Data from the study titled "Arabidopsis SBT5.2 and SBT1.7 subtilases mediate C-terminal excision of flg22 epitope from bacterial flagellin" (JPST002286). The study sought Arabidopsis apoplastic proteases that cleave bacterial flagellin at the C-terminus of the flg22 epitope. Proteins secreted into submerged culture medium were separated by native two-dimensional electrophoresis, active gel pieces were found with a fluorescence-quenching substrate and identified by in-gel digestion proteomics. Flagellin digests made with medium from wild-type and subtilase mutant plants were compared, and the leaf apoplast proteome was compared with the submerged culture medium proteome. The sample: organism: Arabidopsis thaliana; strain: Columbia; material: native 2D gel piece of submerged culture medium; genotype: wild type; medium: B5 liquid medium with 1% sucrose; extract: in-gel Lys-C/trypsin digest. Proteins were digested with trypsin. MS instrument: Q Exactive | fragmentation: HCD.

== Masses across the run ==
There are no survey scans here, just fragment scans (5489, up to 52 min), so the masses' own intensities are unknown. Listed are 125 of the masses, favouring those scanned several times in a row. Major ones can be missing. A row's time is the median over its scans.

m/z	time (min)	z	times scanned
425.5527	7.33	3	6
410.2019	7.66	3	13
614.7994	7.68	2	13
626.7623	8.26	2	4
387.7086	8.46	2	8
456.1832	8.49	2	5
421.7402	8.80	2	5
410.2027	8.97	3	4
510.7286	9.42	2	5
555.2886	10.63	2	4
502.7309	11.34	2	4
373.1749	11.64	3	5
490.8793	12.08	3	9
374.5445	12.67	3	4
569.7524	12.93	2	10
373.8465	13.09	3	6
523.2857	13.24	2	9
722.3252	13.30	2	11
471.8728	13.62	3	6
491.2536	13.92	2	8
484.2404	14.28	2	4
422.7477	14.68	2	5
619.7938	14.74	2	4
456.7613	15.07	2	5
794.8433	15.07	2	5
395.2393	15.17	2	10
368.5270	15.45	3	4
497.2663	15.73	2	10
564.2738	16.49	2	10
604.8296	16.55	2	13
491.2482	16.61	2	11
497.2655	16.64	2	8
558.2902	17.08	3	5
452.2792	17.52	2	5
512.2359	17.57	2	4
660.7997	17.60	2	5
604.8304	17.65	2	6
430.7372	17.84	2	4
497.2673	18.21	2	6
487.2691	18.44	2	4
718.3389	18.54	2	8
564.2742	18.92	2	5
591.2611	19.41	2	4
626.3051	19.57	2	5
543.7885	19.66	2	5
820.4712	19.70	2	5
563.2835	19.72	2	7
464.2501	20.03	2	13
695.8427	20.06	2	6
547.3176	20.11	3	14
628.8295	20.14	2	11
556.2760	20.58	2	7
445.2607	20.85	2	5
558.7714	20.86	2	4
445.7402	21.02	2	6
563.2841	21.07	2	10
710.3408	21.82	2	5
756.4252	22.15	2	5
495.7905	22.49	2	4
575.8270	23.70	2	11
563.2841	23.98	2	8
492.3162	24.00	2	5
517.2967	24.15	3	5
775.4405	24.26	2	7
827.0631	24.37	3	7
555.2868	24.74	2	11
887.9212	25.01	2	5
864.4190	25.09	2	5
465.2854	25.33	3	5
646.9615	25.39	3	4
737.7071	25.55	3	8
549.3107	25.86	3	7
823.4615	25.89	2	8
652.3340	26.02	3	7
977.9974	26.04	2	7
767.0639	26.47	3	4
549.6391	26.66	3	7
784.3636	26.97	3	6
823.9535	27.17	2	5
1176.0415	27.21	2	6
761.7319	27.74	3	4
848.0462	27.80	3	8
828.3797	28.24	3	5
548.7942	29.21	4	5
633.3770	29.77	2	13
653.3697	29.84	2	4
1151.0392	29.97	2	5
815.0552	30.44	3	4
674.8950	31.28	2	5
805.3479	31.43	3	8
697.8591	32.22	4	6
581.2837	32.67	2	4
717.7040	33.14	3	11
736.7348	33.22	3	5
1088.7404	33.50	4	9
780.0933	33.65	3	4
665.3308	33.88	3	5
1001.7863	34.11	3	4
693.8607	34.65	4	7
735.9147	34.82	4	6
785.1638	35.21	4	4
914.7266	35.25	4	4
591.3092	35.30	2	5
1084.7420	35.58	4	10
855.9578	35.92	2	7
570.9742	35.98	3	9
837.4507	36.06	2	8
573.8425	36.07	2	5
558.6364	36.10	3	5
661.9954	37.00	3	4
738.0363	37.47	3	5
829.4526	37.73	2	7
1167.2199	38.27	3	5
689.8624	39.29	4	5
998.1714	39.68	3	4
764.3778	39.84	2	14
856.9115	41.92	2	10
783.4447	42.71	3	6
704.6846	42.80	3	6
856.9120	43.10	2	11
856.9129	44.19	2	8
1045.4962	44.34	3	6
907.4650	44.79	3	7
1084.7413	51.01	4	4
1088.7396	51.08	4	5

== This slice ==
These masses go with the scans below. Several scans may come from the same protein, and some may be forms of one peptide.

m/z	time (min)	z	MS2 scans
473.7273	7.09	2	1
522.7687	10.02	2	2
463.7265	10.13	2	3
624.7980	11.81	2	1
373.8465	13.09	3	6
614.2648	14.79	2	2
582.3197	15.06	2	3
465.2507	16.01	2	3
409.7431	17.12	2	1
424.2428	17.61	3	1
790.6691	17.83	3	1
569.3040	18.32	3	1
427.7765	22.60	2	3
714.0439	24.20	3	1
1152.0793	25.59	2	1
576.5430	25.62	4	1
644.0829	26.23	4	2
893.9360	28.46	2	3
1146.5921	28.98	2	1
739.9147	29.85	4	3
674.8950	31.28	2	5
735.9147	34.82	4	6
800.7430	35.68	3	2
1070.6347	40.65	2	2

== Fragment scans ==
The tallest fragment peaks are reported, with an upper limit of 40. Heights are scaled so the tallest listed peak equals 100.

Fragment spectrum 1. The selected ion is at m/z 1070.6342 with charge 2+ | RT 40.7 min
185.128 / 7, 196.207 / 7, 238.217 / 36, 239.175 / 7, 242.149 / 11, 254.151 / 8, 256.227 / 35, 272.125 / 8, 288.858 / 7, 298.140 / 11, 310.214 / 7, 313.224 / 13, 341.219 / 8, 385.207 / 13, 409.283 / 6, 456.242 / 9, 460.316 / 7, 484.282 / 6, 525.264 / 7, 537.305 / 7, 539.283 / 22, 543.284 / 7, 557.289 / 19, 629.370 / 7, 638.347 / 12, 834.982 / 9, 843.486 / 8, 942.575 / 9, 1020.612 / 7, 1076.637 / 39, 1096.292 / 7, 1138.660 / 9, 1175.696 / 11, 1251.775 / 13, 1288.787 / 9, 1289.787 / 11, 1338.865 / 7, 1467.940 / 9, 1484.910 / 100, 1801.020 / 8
Top hit: ALGVDTVPVLVGPVSYLLLSK (confidence 0.99)
Source protein: 5-methyltetrahydropteroyltriglutamate--homocysteine methyltransferase 1 (MS1, O50008, Arabidopsis thaliana)
Fragment ions: {"y14": 1484.910, "y10": 1076.637, "b6-H2O": 539.283, "b6": 557.289, "a4": 313.224, "LGVD internal": 385.207, "b7-H2O": 638.347, "y12 13C": 1289.787, "y11": 1175.696, "b3": 242.149, "b5": 456.242, "y12": 1288.787, "GVD internal": 272.125, "VGP internal": 254.151, "b4": 341.219, "PVL internal": 310.214, "b2": 185.128, "y4": 460.316, "VPVL internal": 409.283}

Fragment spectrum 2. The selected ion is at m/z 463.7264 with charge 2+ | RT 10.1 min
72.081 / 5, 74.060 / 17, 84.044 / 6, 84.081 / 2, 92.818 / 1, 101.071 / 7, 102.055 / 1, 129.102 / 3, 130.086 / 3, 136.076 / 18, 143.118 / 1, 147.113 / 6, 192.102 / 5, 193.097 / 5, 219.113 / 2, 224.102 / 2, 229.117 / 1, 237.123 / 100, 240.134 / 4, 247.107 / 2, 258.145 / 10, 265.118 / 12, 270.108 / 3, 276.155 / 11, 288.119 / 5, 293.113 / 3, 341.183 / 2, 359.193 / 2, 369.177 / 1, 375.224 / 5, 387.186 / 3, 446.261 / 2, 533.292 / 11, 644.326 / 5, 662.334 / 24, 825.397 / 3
Top hit: TYESAVEK (confidence 0.99)
Source protein: Fasciclin-like arabinogalactan protein 8 (FLA8, O22126, Arabidopsis thaliana)
Fragment ions: {"a2": 237.123, "y6": 662.334, "immonium Y": 136.076, "a1": 74.060, "b2": 265.118, "y5": 533.292, "y2": 276.155, "y2-H2O": 258.145, "immonium E-H2O": 84.044, "y1": 147.113, "immonium V": 72.081, "ESA internal": 288.119, "y3": 375.224, "y6-H2O": 644.326, "ESA-H2O internal": 270.108, "ESAV internal": 387.186, "YE internal": 293.113, "y1-H2O": 129.102, "y7": 825.397, "y1-NH3": 130.086, "y4": 446.261, "immonium K-NH3": 84.081, "b2-H2O": 247.107, "VE internal": 229.117, "immonium E": 102.055}

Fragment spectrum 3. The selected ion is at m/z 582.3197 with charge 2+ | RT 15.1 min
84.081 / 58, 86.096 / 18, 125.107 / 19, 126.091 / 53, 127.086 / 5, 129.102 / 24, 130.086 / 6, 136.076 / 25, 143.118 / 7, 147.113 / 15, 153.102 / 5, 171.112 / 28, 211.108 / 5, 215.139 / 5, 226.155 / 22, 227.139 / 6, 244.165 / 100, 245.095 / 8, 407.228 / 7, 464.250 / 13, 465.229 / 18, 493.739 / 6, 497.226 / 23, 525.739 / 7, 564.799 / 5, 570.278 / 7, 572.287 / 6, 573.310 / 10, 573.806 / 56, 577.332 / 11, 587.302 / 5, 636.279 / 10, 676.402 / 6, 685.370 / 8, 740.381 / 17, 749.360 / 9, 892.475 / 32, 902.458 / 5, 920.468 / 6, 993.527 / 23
Top hit: GLVTESIGLM(ox)K (confidence 0.99)
Source protein: Cytochrome P450 705A22 (CYP705A22, Q9LJY5, Arabidopsis thaliana)
Fragment ions: {"immonium K-NH3": 84.081, "prec-NH3++": 573.806, "b2": 171.112, "y1-H2O": 129.102, "y9": 993.527, "immonium L/I": 86.096, "y1": 147.113, "y4": 464.250, "y5": 577.332, "prec-H2O++": 573.310, "y3": 407.228, "a2": 143.118, "y1-NH3": 130.086, "b2-H2O": 153.102, "b6": 587.302}

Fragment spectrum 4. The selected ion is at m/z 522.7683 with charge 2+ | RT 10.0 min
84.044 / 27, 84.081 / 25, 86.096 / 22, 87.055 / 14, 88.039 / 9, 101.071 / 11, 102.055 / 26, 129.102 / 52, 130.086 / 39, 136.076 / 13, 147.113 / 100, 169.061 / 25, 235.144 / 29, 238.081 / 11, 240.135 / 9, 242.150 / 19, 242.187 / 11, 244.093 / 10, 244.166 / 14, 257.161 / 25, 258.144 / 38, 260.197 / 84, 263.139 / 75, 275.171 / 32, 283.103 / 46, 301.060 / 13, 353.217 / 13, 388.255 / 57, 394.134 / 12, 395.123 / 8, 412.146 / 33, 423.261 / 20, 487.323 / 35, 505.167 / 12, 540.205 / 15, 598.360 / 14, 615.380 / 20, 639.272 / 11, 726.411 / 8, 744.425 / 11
Top hit: EGNEQVLQK (confidence 0.99)
Source protein: PLASMODESMATA CALLOSE-BINDING PROTEIN 4 (PDCB4, Q93V72, Arabidopsis thaliana)
Fragment ions: {"y1": 147.113, "y3": 388.255, "y1-H2O": 129.102, "b3-H2O": 283.103, "y1-NH3": 130.086, "y2-NH3": 258.144, "y4": 487.323, "b4-H2O": 412.146, "y2": 275.171, "immonium E-H2O": 84.044, "a1": 102.055, "b2-H2O": 169.061, "immonium K-NH3": 84.081, "y2-H2O": 257.161, "immonium L/I": 86.096, "y5": 615.380, "LQ internal": 242.150, "b5-H2O": 540.205, "y4++": 244.166, "y5-NH3": 598.360, "immonium N": 87.055, "b6-H2O": 639.272, "y6": 744.425, "immonium Q": 101.071, "NE internal": 244.093, "y6-H2O": 726.411}

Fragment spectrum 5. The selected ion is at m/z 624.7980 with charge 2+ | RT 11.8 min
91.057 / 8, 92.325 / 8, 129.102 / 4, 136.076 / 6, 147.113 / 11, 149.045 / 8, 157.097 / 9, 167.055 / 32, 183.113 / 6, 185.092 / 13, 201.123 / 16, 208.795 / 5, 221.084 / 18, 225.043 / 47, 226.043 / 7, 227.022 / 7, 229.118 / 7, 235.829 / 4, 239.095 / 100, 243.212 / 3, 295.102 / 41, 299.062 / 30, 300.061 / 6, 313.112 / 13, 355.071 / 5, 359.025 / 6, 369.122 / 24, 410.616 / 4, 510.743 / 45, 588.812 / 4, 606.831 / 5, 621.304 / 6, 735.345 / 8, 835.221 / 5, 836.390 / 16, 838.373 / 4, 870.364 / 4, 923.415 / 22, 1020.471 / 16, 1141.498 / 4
Top hit: IDPSTNC(cam)NSIK (confidence 0.99)
Source protein: Non-specific lipid-transfer protein 10 (LTP10, Q9LZV9, Arabidopsis thaliana)
Fragment ions: {"y9++": 510.743, "y8": 923.415, "a2": 201.123, "y9": 1020.471, "y7": 836.390, "y1": 147.113, "y6": 735.345, "b2": 229.118, "y5": 621.304, "y1-H2O": 129.102}

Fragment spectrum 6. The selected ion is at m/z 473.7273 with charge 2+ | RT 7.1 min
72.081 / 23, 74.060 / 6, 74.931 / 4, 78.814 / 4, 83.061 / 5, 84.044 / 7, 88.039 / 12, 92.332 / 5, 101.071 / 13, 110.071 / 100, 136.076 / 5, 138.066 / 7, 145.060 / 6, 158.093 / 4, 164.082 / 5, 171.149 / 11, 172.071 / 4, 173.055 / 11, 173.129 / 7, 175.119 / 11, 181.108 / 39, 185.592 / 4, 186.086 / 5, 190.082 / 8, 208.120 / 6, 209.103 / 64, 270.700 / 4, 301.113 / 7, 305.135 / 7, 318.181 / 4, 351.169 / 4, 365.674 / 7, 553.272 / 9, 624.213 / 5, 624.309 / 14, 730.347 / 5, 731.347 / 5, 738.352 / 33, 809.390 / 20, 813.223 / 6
Top hit: HANAGSAYR (confidence 0.99)
Source protein: Glucan endo-1,3-beta-glucosidase 8 (At1g64760, Q6NKW9, Arabidopsis thaliana)
Fragment ions: {"immonium H": 110.071, "b2": 209.103, "a2": 181.108, "y7": 738.352, "y8": 809.390, "y6": 624.309, "y1": 175.119, "y5": 553.272, "GS internal": 145.060, "immonium Y": 136.076, "AN internal": 186.086, "y1-NH3": 158.093}

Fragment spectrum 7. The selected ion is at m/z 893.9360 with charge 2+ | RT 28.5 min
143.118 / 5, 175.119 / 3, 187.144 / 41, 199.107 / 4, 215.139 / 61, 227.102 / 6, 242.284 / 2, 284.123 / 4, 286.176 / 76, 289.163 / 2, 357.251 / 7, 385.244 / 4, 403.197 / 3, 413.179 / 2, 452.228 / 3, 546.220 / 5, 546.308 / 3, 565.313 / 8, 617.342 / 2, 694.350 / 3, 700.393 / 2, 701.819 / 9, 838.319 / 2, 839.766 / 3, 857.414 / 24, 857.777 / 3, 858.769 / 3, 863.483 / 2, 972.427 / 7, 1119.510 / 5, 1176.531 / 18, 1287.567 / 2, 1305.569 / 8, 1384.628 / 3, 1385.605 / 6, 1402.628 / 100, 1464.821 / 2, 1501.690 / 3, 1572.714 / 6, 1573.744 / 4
Top hit: TIAVPEGFDYELYNR (confidence 0.99)
Source protein: UDP-arabinopyranose mutase 1 (RGP1, Q9SRT9, Arabidopsis thaliana)
Fragment ions: {"y11": 1402.628, "b3": 286.176, "b2": 215.139, "a2": 187.144, "y6": 857.414, "y9": 1176.531, "y11++": 701.819, "y4": 565.313, "y10": 1305.569, "a4": 357.251, "y7": 972.427, "y11-NH3": 1385.605, "y13": 1572.714, "PE internal": 227.102, "y8": 1119.510, "PEGFD internal": 546.220, "b4": 385.244, "PE-CO internal": 199.107, "PEG internal": 284.123, "y1": 175.119, "y12": 1501.690, "y11-H2O": 1384.628, "y5": 694.350, "y3": 452.228, "y10-H2O": 1287.567, "y2": 289.163}

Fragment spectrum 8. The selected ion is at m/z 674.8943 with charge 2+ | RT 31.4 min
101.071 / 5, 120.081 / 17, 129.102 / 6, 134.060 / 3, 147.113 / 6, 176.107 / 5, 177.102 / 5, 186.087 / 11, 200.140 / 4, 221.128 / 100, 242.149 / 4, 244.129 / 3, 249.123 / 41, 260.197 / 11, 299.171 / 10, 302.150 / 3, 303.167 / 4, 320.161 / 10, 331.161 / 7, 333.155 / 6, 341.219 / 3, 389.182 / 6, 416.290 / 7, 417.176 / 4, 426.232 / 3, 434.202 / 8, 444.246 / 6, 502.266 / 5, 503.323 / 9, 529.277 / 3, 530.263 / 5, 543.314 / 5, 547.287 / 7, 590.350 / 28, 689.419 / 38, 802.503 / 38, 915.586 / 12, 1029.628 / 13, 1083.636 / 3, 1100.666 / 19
Top hit: TFANLLVSSGVLK (confidence 0.70) / TFANLLVSSGVIK (confidence 0.25)
These differ only by I and L, which have the same mass.
Source protein: Fasciclin-like arabinogalactan protein 8 (FLA8, O22126, Arabidopsis thaliana) (or a close relative)
Fragment ions for the first candidate: {"a2": 221.128, "b2": 249.123, "y8": 802.503, "y7": 689.419, "y6": 590.350, "y11": 1100.666, "immonium F": 120.081, "y10": 1029.628, "y9": 915.586, "AN internal": 186.087, "y2": 260.197, "ANL internal": 299.171, "b3": 320.161, "y5": 503.323, "b4": 434.202, "VSSG internal": 331.161, "y4": 416.290, "b5": 547.287, "FAN internal": 333.155, "y1": 147.113, "y1-H2O": 129.102, "b5-NH3": 530.263, "b4-NH3": 417.176, "NLL internal": 341.219, "SGV internal": 244.129, "b5-H2O": 529.277, "y11-NH3": 1083.636, "b3-H2O": 302.150}

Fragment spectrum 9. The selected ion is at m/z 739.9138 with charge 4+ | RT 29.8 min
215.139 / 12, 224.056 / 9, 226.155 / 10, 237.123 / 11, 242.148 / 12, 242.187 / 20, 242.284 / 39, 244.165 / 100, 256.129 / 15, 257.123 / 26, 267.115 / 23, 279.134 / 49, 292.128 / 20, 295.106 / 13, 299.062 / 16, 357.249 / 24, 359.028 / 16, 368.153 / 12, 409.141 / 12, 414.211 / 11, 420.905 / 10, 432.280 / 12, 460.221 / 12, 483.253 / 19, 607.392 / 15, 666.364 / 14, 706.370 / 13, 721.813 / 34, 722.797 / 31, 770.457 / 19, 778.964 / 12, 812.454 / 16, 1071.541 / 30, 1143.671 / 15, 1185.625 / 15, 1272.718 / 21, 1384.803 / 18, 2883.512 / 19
Top hit: LKPGTLNSLTYQQQIQLM(ox)LYHIIPK (confidence 0.90)
Source protein: Fasciclin-like arabinogalactan protein 6 (FLA6, Q9SIL7, Arabidopsis thaliana)
Fragment ions: {"y2": 244.165, "y3": 357.249, "b2": 242.187, "y6": 770.457, "PGTLN internal": 483.253, "y11": 1384.803, "y13-NH3++": 812.454, "y5": 607.392, "PGT internal": 256.129, "y9": 1143.671, "LYH internal": 414.211, "y2-H2O": 226.155}

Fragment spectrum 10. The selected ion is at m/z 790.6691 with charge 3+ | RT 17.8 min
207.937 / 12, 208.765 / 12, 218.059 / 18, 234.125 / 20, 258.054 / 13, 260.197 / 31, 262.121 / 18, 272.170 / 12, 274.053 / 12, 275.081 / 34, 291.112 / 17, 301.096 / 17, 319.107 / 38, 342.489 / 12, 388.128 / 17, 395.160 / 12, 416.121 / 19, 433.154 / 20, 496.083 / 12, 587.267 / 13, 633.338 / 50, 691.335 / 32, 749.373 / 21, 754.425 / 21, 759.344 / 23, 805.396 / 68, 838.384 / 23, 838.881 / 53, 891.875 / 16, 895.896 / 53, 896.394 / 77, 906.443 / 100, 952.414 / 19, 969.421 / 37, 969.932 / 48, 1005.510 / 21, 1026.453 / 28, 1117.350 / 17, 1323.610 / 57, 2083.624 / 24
Top hit: TGC(cam)NFDASGHGTC(cam)VTGDC(cam)GGVLK (confidence 0.99)
Source protein: 1-acylglycerol-3-phosphate O-acyltransferase (AT9943_LOCUS5530, A0A7G2E653, Arabidopsis thaliana)
Fragment ions: {"y9": 906.443, "y18++ 13C": 896.394, "y8": 805.396, "y13": 1323.610, "y18++": 895.896, "y6": 633.338, "b3": 319.107, "y19++": 969.421, "C(cam)N internal": 275.081, "y2": 260.197, "y20++": 1026.453, "y17++": 838.384, "y15++": 759.344, "y10": 1005.510, "b4": 433.154, "NF-CO internal": 234.125, "b4-NH3": 416.121, "NF internal": 262.121, "GC(cam) internal": 218.059, "a3": 291.112, "b3-H2O": 301.096}

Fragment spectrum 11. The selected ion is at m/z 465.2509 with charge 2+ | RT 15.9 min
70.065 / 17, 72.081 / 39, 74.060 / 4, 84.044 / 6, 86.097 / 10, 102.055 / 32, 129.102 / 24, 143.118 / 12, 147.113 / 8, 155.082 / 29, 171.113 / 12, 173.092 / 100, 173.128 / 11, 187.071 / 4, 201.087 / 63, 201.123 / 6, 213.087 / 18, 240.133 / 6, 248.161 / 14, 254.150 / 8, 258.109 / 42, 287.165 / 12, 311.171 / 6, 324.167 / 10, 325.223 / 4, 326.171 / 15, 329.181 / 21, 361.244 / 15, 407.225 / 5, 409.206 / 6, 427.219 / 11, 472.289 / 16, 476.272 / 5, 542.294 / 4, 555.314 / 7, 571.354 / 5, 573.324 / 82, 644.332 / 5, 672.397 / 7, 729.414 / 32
Top hit: AEGVPDLTK (confidence 0.99)
Source protein: Fasciclin-like arabinogalactan protein 8 (FLA8, O22126, Arabidopsis thaliana)
Fragment ions: {"a2": 173.092, "y5": 573.324, "b2": 201.087, "b3": 258.109, "immonium V": 72.081, "immonium E": 102.055, "y7": 729.414, "y1-H2O": 129.102, "PD internal": 213.087, "immonium P": 70.065, "PDL internal": 326.171, "y3": 361.244, "y2": 248.161, "y5++": 287.165, "PDLT internal": 427.219, "immonium L/I": 86.097, "y1": 147.113, "GVP internal": 254.150, "y6": 672.397, "y5-H2O": 555.314, "immonium E-H2O": 84.044, "y4": 476.272, "immonium T": 74.060, "EG internal": 187.071}

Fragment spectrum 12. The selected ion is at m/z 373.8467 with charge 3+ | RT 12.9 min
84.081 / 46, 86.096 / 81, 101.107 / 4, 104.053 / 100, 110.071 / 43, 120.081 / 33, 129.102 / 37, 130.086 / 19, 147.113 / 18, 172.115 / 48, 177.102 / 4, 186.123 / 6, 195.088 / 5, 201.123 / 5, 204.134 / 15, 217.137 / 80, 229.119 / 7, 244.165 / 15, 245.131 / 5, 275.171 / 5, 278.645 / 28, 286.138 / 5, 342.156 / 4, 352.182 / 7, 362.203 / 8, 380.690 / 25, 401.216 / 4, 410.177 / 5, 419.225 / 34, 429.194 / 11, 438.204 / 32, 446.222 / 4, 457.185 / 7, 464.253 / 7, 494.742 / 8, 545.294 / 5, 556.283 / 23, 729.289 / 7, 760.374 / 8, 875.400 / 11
Top hit: no peptide assigned
Seems to contain ions of: M(ox)VIGFHGSAGK, 3+, precursor 373.86. Ions: y1 147.113, y2 204.134, y3 275.171, y4 362.203, y5 419.225, y6 556.283, y8 760.374

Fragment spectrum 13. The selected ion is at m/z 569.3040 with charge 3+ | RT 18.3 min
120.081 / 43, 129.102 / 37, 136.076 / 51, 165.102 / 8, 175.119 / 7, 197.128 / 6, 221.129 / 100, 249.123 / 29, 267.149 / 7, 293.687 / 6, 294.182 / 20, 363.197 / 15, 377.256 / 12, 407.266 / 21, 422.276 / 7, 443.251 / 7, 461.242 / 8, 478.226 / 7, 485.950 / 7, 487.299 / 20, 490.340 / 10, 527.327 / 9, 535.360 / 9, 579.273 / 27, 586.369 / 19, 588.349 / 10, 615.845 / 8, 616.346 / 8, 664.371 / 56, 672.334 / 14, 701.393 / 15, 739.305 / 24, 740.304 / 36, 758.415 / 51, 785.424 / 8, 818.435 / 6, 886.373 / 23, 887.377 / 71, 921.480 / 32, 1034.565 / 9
Top hit: C(triox)VKPPVIYGDVSRPK (confidence 0.85) / anything else (confidence 0.15)
Source protein: 5-methyltetrahydropteroyltriglutamate--homocysteine methyltransferase 1 (MS1, O50008, Arabidopsis thaliana) (or a close relative)
Fragment ions: {"y12++": 664.371, "y7": 758.415, "immonium Y": 136.076, "y1-H2O": 129.102, "y8": 921.480, "PPVI internal": 407.266, "PPV internal": 294.182, "y4": 487.299, "y5": 586.369, "y6": 701.393, "b6": 672.334, "y9": 1034.565, "y11++ 13C": 616.346, "b7": 785.424, "y11++": 615.845, "y8++": 461.242, "VKPP internal": 422.276, "y12+++": 443.251, "y13+++": 485.950, "y5++": 293.687}

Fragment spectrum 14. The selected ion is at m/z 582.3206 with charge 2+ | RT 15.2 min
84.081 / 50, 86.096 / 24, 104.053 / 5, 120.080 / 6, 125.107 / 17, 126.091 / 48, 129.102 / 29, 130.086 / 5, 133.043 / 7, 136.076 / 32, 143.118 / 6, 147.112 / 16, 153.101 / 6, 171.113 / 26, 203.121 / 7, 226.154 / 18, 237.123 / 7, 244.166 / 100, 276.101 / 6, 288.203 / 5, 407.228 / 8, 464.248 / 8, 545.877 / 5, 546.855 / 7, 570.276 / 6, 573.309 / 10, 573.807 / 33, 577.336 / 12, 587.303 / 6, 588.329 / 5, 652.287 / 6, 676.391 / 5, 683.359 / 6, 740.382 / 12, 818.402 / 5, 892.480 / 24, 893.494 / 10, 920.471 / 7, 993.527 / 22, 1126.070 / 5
Same precursor as scan 3 and at about the same time. Shared peaks include scan 3's b2, b6, y1, y3, y4, y5 and y9.
Top hit: GLVTESIGLM(ox)K (confidence 0.99)
Source protein: Cytochrome P450 705A22 (CYP705A22, Q9LJY5, Arabidopsis thaliana)
Fragment ions: {"immonium K-NH3": 84.081, "prec-NH3++": 573.807, "y1-H2O": 129.102, "b2": 171.113, "immonium L/I": 86.096, "y9": 993.527, "y1": 147.112, "y5": 577.336, "prec-H2O++": 573.309, "y4": 464.248, "y3": 407.228, "b6": 587.303, "b2-H2O": 153.101, "a2": 143.118, "y1-NH3": 130.086, "immonium M": 104.053}

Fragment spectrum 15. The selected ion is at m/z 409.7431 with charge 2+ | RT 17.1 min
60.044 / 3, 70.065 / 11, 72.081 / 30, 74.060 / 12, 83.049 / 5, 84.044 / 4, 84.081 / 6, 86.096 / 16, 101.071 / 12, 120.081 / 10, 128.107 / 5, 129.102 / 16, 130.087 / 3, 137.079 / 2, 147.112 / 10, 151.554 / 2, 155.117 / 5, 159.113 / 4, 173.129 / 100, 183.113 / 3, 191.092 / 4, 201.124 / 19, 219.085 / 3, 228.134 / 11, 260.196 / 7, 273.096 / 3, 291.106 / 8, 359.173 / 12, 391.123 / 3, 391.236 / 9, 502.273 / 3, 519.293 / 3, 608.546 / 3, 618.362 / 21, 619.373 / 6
Top hit: TVVQMLK (confidence 0.99)
Source protein: Glucan endo-1,3-beta-glucosidase 8 (At1g64760, Q6NKW9, Arabidopsis thaliana)
Fragment ions: {"a2": 173.129, "immonium V": 72.081, "y5": 618.362, "b2": 201.124, "immonium L/I": 86.096, "y1-H2O": 129.102, "immonium Q": 101.071, "a1": 74.060, "VQM internal": 359.173, "VQ internal": 228.134, "y1": 147.112, "y3": 391.236, "y2": 260.196, "immonium K-NH3": 84.081, "immonium Q-NH3": 84.044, "b2-H2O": 183.113, "y1-NH3": 130.087, "y4": 519.293, "y4-NH3": 502.273}

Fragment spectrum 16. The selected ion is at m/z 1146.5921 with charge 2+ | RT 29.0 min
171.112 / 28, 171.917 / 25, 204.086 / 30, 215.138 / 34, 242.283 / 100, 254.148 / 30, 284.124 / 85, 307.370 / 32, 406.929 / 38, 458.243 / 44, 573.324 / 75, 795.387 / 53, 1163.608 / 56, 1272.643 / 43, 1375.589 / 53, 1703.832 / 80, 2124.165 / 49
Top hit: GLTVFAPSDEAFKAEGVPDLTK (confidence 0.60) / anything else (confidence 0.40)
Source protein: Fasciclin-like arabinogalactan protein 8 (FLA8, O22126, Arabidopsis thaliana), if the peptide is right
Fragment ions: {"y16": 1703.832, "y5": 573.324, "y15-NH3++": 795.387, "b3-H2O": 254.148, "b2": 171.112}

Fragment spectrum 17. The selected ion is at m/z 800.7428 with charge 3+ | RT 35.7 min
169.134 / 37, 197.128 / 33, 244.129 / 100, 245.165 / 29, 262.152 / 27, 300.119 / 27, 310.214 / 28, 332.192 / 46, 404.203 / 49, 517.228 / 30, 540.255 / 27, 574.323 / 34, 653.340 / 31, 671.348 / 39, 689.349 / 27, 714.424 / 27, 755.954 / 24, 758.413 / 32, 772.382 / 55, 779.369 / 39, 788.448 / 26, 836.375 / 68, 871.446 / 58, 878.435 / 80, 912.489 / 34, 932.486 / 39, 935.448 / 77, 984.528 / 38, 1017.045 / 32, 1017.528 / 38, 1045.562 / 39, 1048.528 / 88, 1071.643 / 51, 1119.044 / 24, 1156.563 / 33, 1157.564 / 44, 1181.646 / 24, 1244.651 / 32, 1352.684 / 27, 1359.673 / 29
Top hit: AAGATWIQLDEPVLVM(ox)DLEGQK (confidence 0.90)
Source protein: 5-methyltetrahydropteroyltriglutamate--homocysteine methyltransferase 1 (MS1, O50008, Arabidopsis thaliana)
Fragment ions: {"y9": 1048.528, "y8": 935.448, "y7": 836.375, "y8-CH4SO": 871.446, "y7-CH4SO": 772.382, "y3": 332.192, "b11 13C": 1157.564, "b7": 671.348, "y9-CH4SO": 984.528, "b9": 912.489, "y5": 574.323, "b11": 1156.563, "y11": 1244.651, "b7-H2O": 653.340, "PVL internal": 310.214, "y6": 689.349, "b6-H2O": 540.255, "b13": 1352.684}

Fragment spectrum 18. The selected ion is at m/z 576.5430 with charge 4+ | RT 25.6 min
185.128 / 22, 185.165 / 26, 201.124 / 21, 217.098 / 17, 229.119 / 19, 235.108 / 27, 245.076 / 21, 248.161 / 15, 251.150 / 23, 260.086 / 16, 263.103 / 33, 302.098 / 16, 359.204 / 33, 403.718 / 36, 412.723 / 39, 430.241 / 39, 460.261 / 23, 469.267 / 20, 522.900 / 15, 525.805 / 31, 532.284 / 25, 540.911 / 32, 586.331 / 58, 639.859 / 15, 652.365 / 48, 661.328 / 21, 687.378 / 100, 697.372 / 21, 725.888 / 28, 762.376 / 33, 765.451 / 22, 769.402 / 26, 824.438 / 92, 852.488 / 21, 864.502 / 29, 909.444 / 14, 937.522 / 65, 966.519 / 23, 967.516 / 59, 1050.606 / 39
Top hit: FDLTTSTSGDEVILHTGVAPSR (confidence 0.99)
Source protein: Fasciclin-like arabinogalactan protein 8 (FLA8, O22126, Arabidopsis thaliana)
Fragment ions: {"y7": 687.378, "y8": 824.438, "y9": 937.522, "y6": 586.331, "y8++": 412.723, "y4": 430.241, "y10": 1050.606, "y8-H2O++": 403.718, "b2": 263.103, "y3": 359.204, "y10++": 525.805, "y14++": 725.888, "a2": 235.108, "y15++": 769.402, "y9-H2O++": 460.261, "LH internal": 251.150, "DE internal": 245.076, "DL-CO internal": 201.124, "y13++": 697.372, "y9++": 469.267, "DL internal": 229.119, "SGD internal": 260.086, "GDE internal": 302.098, "y12++": 639.859}
Further peaks fit a co-eluting peptide: IPPSSSYSFTEWAQK, 3+, precursor 576.61. Ions: y4 532.284, y5 661.328, y6 762.376, y7 909.444

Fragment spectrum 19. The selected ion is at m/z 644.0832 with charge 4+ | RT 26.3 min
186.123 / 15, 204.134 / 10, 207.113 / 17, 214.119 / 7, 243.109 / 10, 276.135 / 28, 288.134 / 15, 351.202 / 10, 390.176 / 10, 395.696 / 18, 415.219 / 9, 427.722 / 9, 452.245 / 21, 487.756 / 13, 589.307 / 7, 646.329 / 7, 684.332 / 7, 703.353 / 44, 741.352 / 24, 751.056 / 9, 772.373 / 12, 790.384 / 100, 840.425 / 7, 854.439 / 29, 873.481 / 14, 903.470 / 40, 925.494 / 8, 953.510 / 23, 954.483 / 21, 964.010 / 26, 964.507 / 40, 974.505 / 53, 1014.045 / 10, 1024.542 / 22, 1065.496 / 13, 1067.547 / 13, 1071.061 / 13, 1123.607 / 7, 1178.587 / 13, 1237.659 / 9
Top hit: ASFQNVGLDRPSDLVALSGGHTFGK (confidence 0.90)
Source protein: Peroxidase 32 (PER32, Q9LHB9, Arabidopsis thaliana)
Fragment ions: {"y8": 790.384, "y10": 974.505, "y7": 703.353, "y9": 903.470, "b19++": 964.507, "FQ internal": 276.135, "y19++": 964.010, "y4": 452.245, "y8++": 395.696, "b3-H2O": 288.134, "y2-H2O": 186.123, "y10++": 487.756, "y8-H2O": 772.373, "y3": 351.202, "FQN internal": 390.176, "y2": 204.134, "QN internal": 243.109, "SDLV internal": 415.219, "y5": 589.307, "NV internal": 214.119, "y6": 646.329}

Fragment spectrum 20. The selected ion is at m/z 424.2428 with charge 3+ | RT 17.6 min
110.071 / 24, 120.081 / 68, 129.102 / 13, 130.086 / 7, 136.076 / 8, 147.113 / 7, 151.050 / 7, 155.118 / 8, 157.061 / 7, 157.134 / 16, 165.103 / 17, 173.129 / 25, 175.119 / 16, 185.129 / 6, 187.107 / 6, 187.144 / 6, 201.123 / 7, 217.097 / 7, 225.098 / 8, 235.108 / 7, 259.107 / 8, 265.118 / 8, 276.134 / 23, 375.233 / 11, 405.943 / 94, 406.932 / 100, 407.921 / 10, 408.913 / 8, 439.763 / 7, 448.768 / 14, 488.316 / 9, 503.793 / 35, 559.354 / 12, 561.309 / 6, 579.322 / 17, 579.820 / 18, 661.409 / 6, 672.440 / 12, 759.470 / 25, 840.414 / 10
Top hit: ISSSHSLAILSR (confidence 0.99)
Source protein: Glucan endo-1,3-beta-glucosidase 12 (At4g29360, Q8VYE5, Arabidopsis thaliana)
Fragment ions: {"a2": 173.129, "y7": 759.470, "immonium H": 110.071, "y11++ 13C": 579.820, "y11++": 579.322, "y1": 175.119, "y8++": 448.768, "y6": 672.440, "y5": 559.354, "y3": 375.233, "y4": 488.316, "b2": 201.123, "y8-H2O++": 439.763}

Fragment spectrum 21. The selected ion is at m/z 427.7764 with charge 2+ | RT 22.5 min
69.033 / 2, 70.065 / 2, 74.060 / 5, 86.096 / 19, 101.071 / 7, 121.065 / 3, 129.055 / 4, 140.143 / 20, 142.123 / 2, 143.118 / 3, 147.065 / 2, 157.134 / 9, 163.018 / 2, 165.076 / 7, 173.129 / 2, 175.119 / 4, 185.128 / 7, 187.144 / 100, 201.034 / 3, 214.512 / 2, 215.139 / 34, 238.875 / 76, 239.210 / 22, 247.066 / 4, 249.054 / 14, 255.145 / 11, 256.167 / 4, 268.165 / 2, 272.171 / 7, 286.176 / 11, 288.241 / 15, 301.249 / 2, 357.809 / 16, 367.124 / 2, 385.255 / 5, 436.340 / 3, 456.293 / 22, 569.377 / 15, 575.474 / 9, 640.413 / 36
Top hit: TLALALPR (confidence 0.99)
Source protein: Non-specific lipid transfer protein GPI-anchored 16 (LTPG16, Q94AX3, Arabidopsis thaliana)
Fragment ions: {"a2": 187.144, "y6": 640.413, "b2": 215.139, "y4": 456.293, "immonium L/I": 86.096, "y5": 569.377, "b3": 286.176, "y2-NH3": 255.145, "LA-CO internal": 157.134, "y2": 272.171, "LA internal": 185.128, "a1": 74.060, "y3": 385.255, "ALA internal": 256.167, "y1": 175.119, "immonium P": 70.065, "b3-H2O": 268.165}

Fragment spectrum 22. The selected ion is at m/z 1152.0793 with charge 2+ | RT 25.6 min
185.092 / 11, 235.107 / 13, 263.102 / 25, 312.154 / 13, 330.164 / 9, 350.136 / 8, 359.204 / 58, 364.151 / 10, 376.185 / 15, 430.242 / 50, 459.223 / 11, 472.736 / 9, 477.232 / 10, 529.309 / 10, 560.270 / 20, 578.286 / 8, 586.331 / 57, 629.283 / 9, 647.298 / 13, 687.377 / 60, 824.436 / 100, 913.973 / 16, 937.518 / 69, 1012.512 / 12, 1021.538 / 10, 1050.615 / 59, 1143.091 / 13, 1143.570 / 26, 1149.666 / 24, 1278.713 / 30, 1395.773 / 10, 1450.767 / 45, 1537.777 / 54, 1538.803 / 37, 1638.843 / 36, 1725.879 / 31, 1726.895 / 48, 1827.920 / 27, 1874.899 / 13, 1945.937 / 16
Same neutral mass as scan 18, in a different charge state and at about the same time. Recurring here: that scan's b2, y3, y4, y6, y7, y8, y9 and y10.
Top hit: FDLTTSTSGDEVILHTGVAPSR (confidence 0.99)
Source protein: Fasciclin-like arabinogalactan protein 8 (FLA8, O22126, Arabidopsis thaliana)
Fragment ions: {"y8": 824.436, "y9": 937.518, "y7": 687.377, "y10": 1050.615, "y3": 359.204, "y6": 586.331, "y15": 1537.777, "y4": 430.242, "y17 13C": 1726.895, "y14": 1450.767, "y16": 1638.843, "y17": 1725.879, "y12": 1278.713, "prec-NH3++": 1143.570, "b2": 263.102, "y11": 1149.666, "b5-H2O": 560.270, "y18++": 913.973, "b3": 376.185, "DLT-H2O internal": 312.154, "b6-H2O": 647.298, "a2": 235.107, "b20-H2O++": 1012.512, "b4-H2O": 459.223, "PS internal": 185.092, "b4": 477.232, "y5": 529.309, "DLT internal": 330.164, "b5": 578.286}

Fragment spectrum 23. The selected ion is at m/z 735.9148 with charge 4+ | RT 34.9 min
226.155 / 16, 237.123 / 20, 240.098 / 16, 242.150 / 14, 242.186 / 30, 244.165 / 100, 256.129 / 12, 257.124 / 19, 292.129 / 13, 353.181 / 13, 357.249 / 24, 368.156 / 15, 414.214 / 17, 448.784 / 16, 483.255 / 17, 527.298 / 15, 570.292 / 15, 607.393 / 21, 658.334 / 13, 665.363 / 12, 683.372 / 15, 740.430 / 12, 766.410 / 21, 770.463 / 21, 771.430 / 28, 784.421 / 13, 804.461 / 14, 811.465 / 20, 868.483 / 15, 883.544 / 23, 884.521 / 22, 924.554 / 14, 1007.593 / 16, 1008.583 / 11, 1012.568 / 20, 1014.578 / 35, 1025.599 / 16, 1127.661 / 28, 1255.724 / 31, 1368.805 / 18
Compared with scan 9, the neutral mass is about 16.00 Da lighter. The peaks in common include that scan's b2, y2, y3, y5 and y6. Moved by the same mass: scan 9's y9 to 1127.661, y11 to 1368.805.
Top hit: LKPGTLNSLTYQQQIQLMLYHIIPK (confidence 0.99)
Source protein: Fasciclin-like arabinogalactan protein 6 (FLA6, Q9SIL7, Arabidopsis thaliana)
Fragment ions: {"y2": 244.165, "y8": 1014.578, "y10": 1255.724, "b2": 242.186, "y9": 1127.661, "y3": 357.249, "y7": 883.544, "y5": 607.393, "y6": 770.463, "b8": 811.465, "QQ internal": 257.124, "y11": 1368.805, "PGTLN internal": 483.255, "LYH internal": 414.214, "b10": 1025.599, "y2-H2O": 226.155, "b10-H2O": 1007.593, "y14-NH3++": 868.483, "LYHI internal": 527.298, "PGTLNS internal": 570.292, "QI internal": 242.150, "b9": 924.554, "y13-NH3++": 804.461, "YQ internal": 292.129, "y12-NH3++": 740.430, "PGT internal": 256.129, "b10-NH3": 1008.583}

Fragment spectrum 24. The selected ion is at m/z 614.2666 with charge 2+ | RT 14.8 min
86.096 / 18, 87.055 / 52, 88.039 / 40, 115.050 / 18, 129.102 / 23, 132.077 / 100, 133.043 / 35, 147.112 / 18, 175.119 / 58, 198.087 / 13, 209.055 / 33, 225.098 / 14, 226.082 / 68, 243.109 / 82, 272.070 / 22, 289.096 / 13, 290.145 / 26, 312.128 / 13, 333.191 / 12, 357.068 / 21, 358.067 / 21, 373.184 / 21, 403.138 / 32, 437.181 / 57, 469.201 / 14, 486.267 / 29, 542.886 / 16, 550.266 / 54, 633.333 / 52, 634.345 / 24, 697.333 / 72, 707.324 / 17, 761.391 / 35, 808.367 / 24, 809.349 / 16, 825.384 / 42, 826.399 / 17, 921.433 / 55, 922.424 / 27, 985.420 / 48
Top hit: NQC(cam)QFIM(ox)DR (confidence 0.99)
Source protein: Peroxidase 32 (PER32, Q9LHB9, Arabidopsis thaliana) (or a close relative)
Fragment ions: {"b2": 243.109, "y5": 697.333, "b2-NH3": 226.082, "y1": 175.119, "y3": 437.181, "y4": 550.266, "a1": 87.055, "y5-CH4SO": 633.333, "y7": 985.420, "y6": 825.384, "immonium D": 88.039, "y6-CH4SO": 761.391, "immonium C(cam)": 133.043, "b3": 403.138, "y4-CH4SO": 486.267, "y2": 290.145, "y6-NH3": 808.367, "y3-CH4SO": 373.184, "immonium L/I": 86.096, "b2-H2O": 225.098, "QC(cam) internal": 289.096}

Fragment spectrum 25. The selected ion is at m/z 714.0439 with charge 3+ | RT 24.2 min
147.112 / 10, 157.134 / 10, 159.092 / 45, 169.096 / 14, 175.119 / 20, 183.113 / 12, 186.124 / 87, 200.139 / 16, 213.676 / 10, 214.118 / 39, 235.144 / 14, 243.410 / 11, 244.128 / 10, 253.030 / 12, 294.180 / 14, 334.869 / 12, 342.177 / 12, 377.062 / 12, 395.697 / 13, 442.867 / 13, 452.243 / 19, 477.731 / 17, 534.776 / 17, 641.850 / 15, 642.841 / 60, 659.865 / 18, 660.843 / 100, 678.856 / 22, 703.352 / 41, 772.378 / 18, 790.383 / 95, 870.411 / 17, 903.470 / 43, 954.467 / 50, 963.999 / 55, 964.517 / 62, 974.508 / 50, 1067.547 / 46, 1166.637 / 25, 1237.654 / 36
Compared with scan 19, this peptide measures about 433.19 Da lighter. Shared peaks include that scan's y4, y7, y8, y8++, y9, y10 and y19++.
Top hit: NVGLDRPSDLVALSGGHTFGK (confidence 0.90)
Source protein: Peroxidase 32 (PER32, Q9LHB9, Arabidopsis thaliana) (or a close relative)
Fragment ions: {"y8": 790.383, "a2": 186.124, "y13-NH3++": 642.841, "y19++": 963.999, "b9": 954.467, "y10": 974.508, "b10": 1067.547, "y9": 903.470, "y7": 703.352, "b2": 214.118, "b12": 1237.654, "b11": 1166.637, "y4": 452.243, "y8-H2O": 772.378, "b9++": 477.731, "y8++": 395.697, "y1": 147.112}

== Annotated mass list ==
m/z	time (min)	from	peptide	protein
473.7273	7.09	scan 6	HANAGSAYR	At1g64760
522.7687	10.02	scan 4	EGNEQVLQK	PDCB4
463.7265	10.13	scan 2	TYESAVEK	FLA8
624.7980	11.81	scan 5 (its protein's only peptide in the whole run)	IDPSTNC(cam)NSIK	LTP10 (rests on one peptide)
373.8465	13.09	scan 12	no label	-
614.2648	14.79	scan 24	NQC(cam)QFIM(ox)DR	PER32 (or a close relative)
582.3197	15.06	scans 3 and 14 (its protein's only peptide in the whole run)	GLVTESIGLM(ox)K	CYP705A22 (rests on one peptide)
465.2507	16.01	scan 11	AEGVPDLTK	FLA8
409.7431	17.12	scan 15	TVVQMLK	At1g64760
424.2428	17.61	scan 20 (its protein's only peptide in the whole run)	ISSSHSLAILSR	At4g29360 (rests on one peptide)
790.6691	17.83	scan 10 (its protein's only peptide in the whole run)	TGC(cam)NFDASGHGTC(cam)VTGDC(cam)GGVLK	1-acylglycerol-3-phosphate O-acyltransferase (A0A7G2E653) (rests on one peptide)
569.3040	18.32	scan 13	C(triox)VKPPVIYGDVSRPK	MS1 (or a close relative)
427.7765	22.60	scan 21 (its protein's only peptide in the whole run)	TLALALPR	LTPG16 (rests on one peptide)
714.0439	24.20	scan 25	NVGLDRPSDLVALSGGHTFGK	PER32 (or a close relative)
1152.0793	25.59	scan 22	FDLTTSTSGDEVILHTGVAPSR	FLA8
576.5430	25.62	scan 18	FDLTTSTSGDEVILHTGVAPSR	FLA8
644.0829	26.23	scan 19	ASFQNVGLDRPSDLVALSGGHTFGK	PER32
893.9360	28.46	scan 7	TIAVPEGFDYELYNR	RGP1
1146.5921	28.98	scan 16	GLTVFAPSDEAFKAEGVPDLTK (uncertain)	FLA8, if the peptide is right
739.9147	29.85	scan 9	LKPGTLNSLTYQQQIQLM(ox)LYHIIPK	FLA6
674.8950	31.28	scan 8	TFANLLVSSGVLK (I or L uncertain)	FLA8 (or a close relative)
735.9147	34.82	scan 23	LKPGTLNSLTYQQQIQLMLYHIIPK	FLA6
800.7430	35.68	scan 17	AAGATWIQLDEPVLVM(ox)DLEGQK	MS1
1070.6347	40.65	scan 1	ALGVDTVPVLVGPVSYLLLSK	MS1

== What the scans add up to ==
- Scans 1, 13 and 17: 3 peptides of 5-methyltetrahydropteroyltriglutamate--homocysteine methyltransferase 1 (MS1, O50008, Arabidopsis thaliana). These scans cover residues 146-166, 197-218 and 522-536 of its 765 residues. 1 of the peptides could also come from a close relative.
- Scans 2, 8, 11, 18 and 22: 4 peptides of Fasciclin-like arabinogalactan protein 8 (FLA8, O22126, Arabidopsis thaliana). These scans cover residues 201-221, 235-243 and 285-306 of its 420 residues. 1 of the peptides could also come from a close relative. Scan 16 may belong here too.
- Scans 6 and 15: 2 peptides of Glucan endo-1,3-beta-glucosidase 8 (At1g64760, Q6NKW9, Arabidopsis thaliana). These scans cover residues 41-47 and 275-283 of its 481 residues.
- Scans 19, 24 and 25: 3 peptides of Peroxidase 32 (PER32, Q9LHB9, Arabidopsis thaliana). These scans cover residues 179-212 of its 352 residues. 2 of the peptides could also come from a close relative.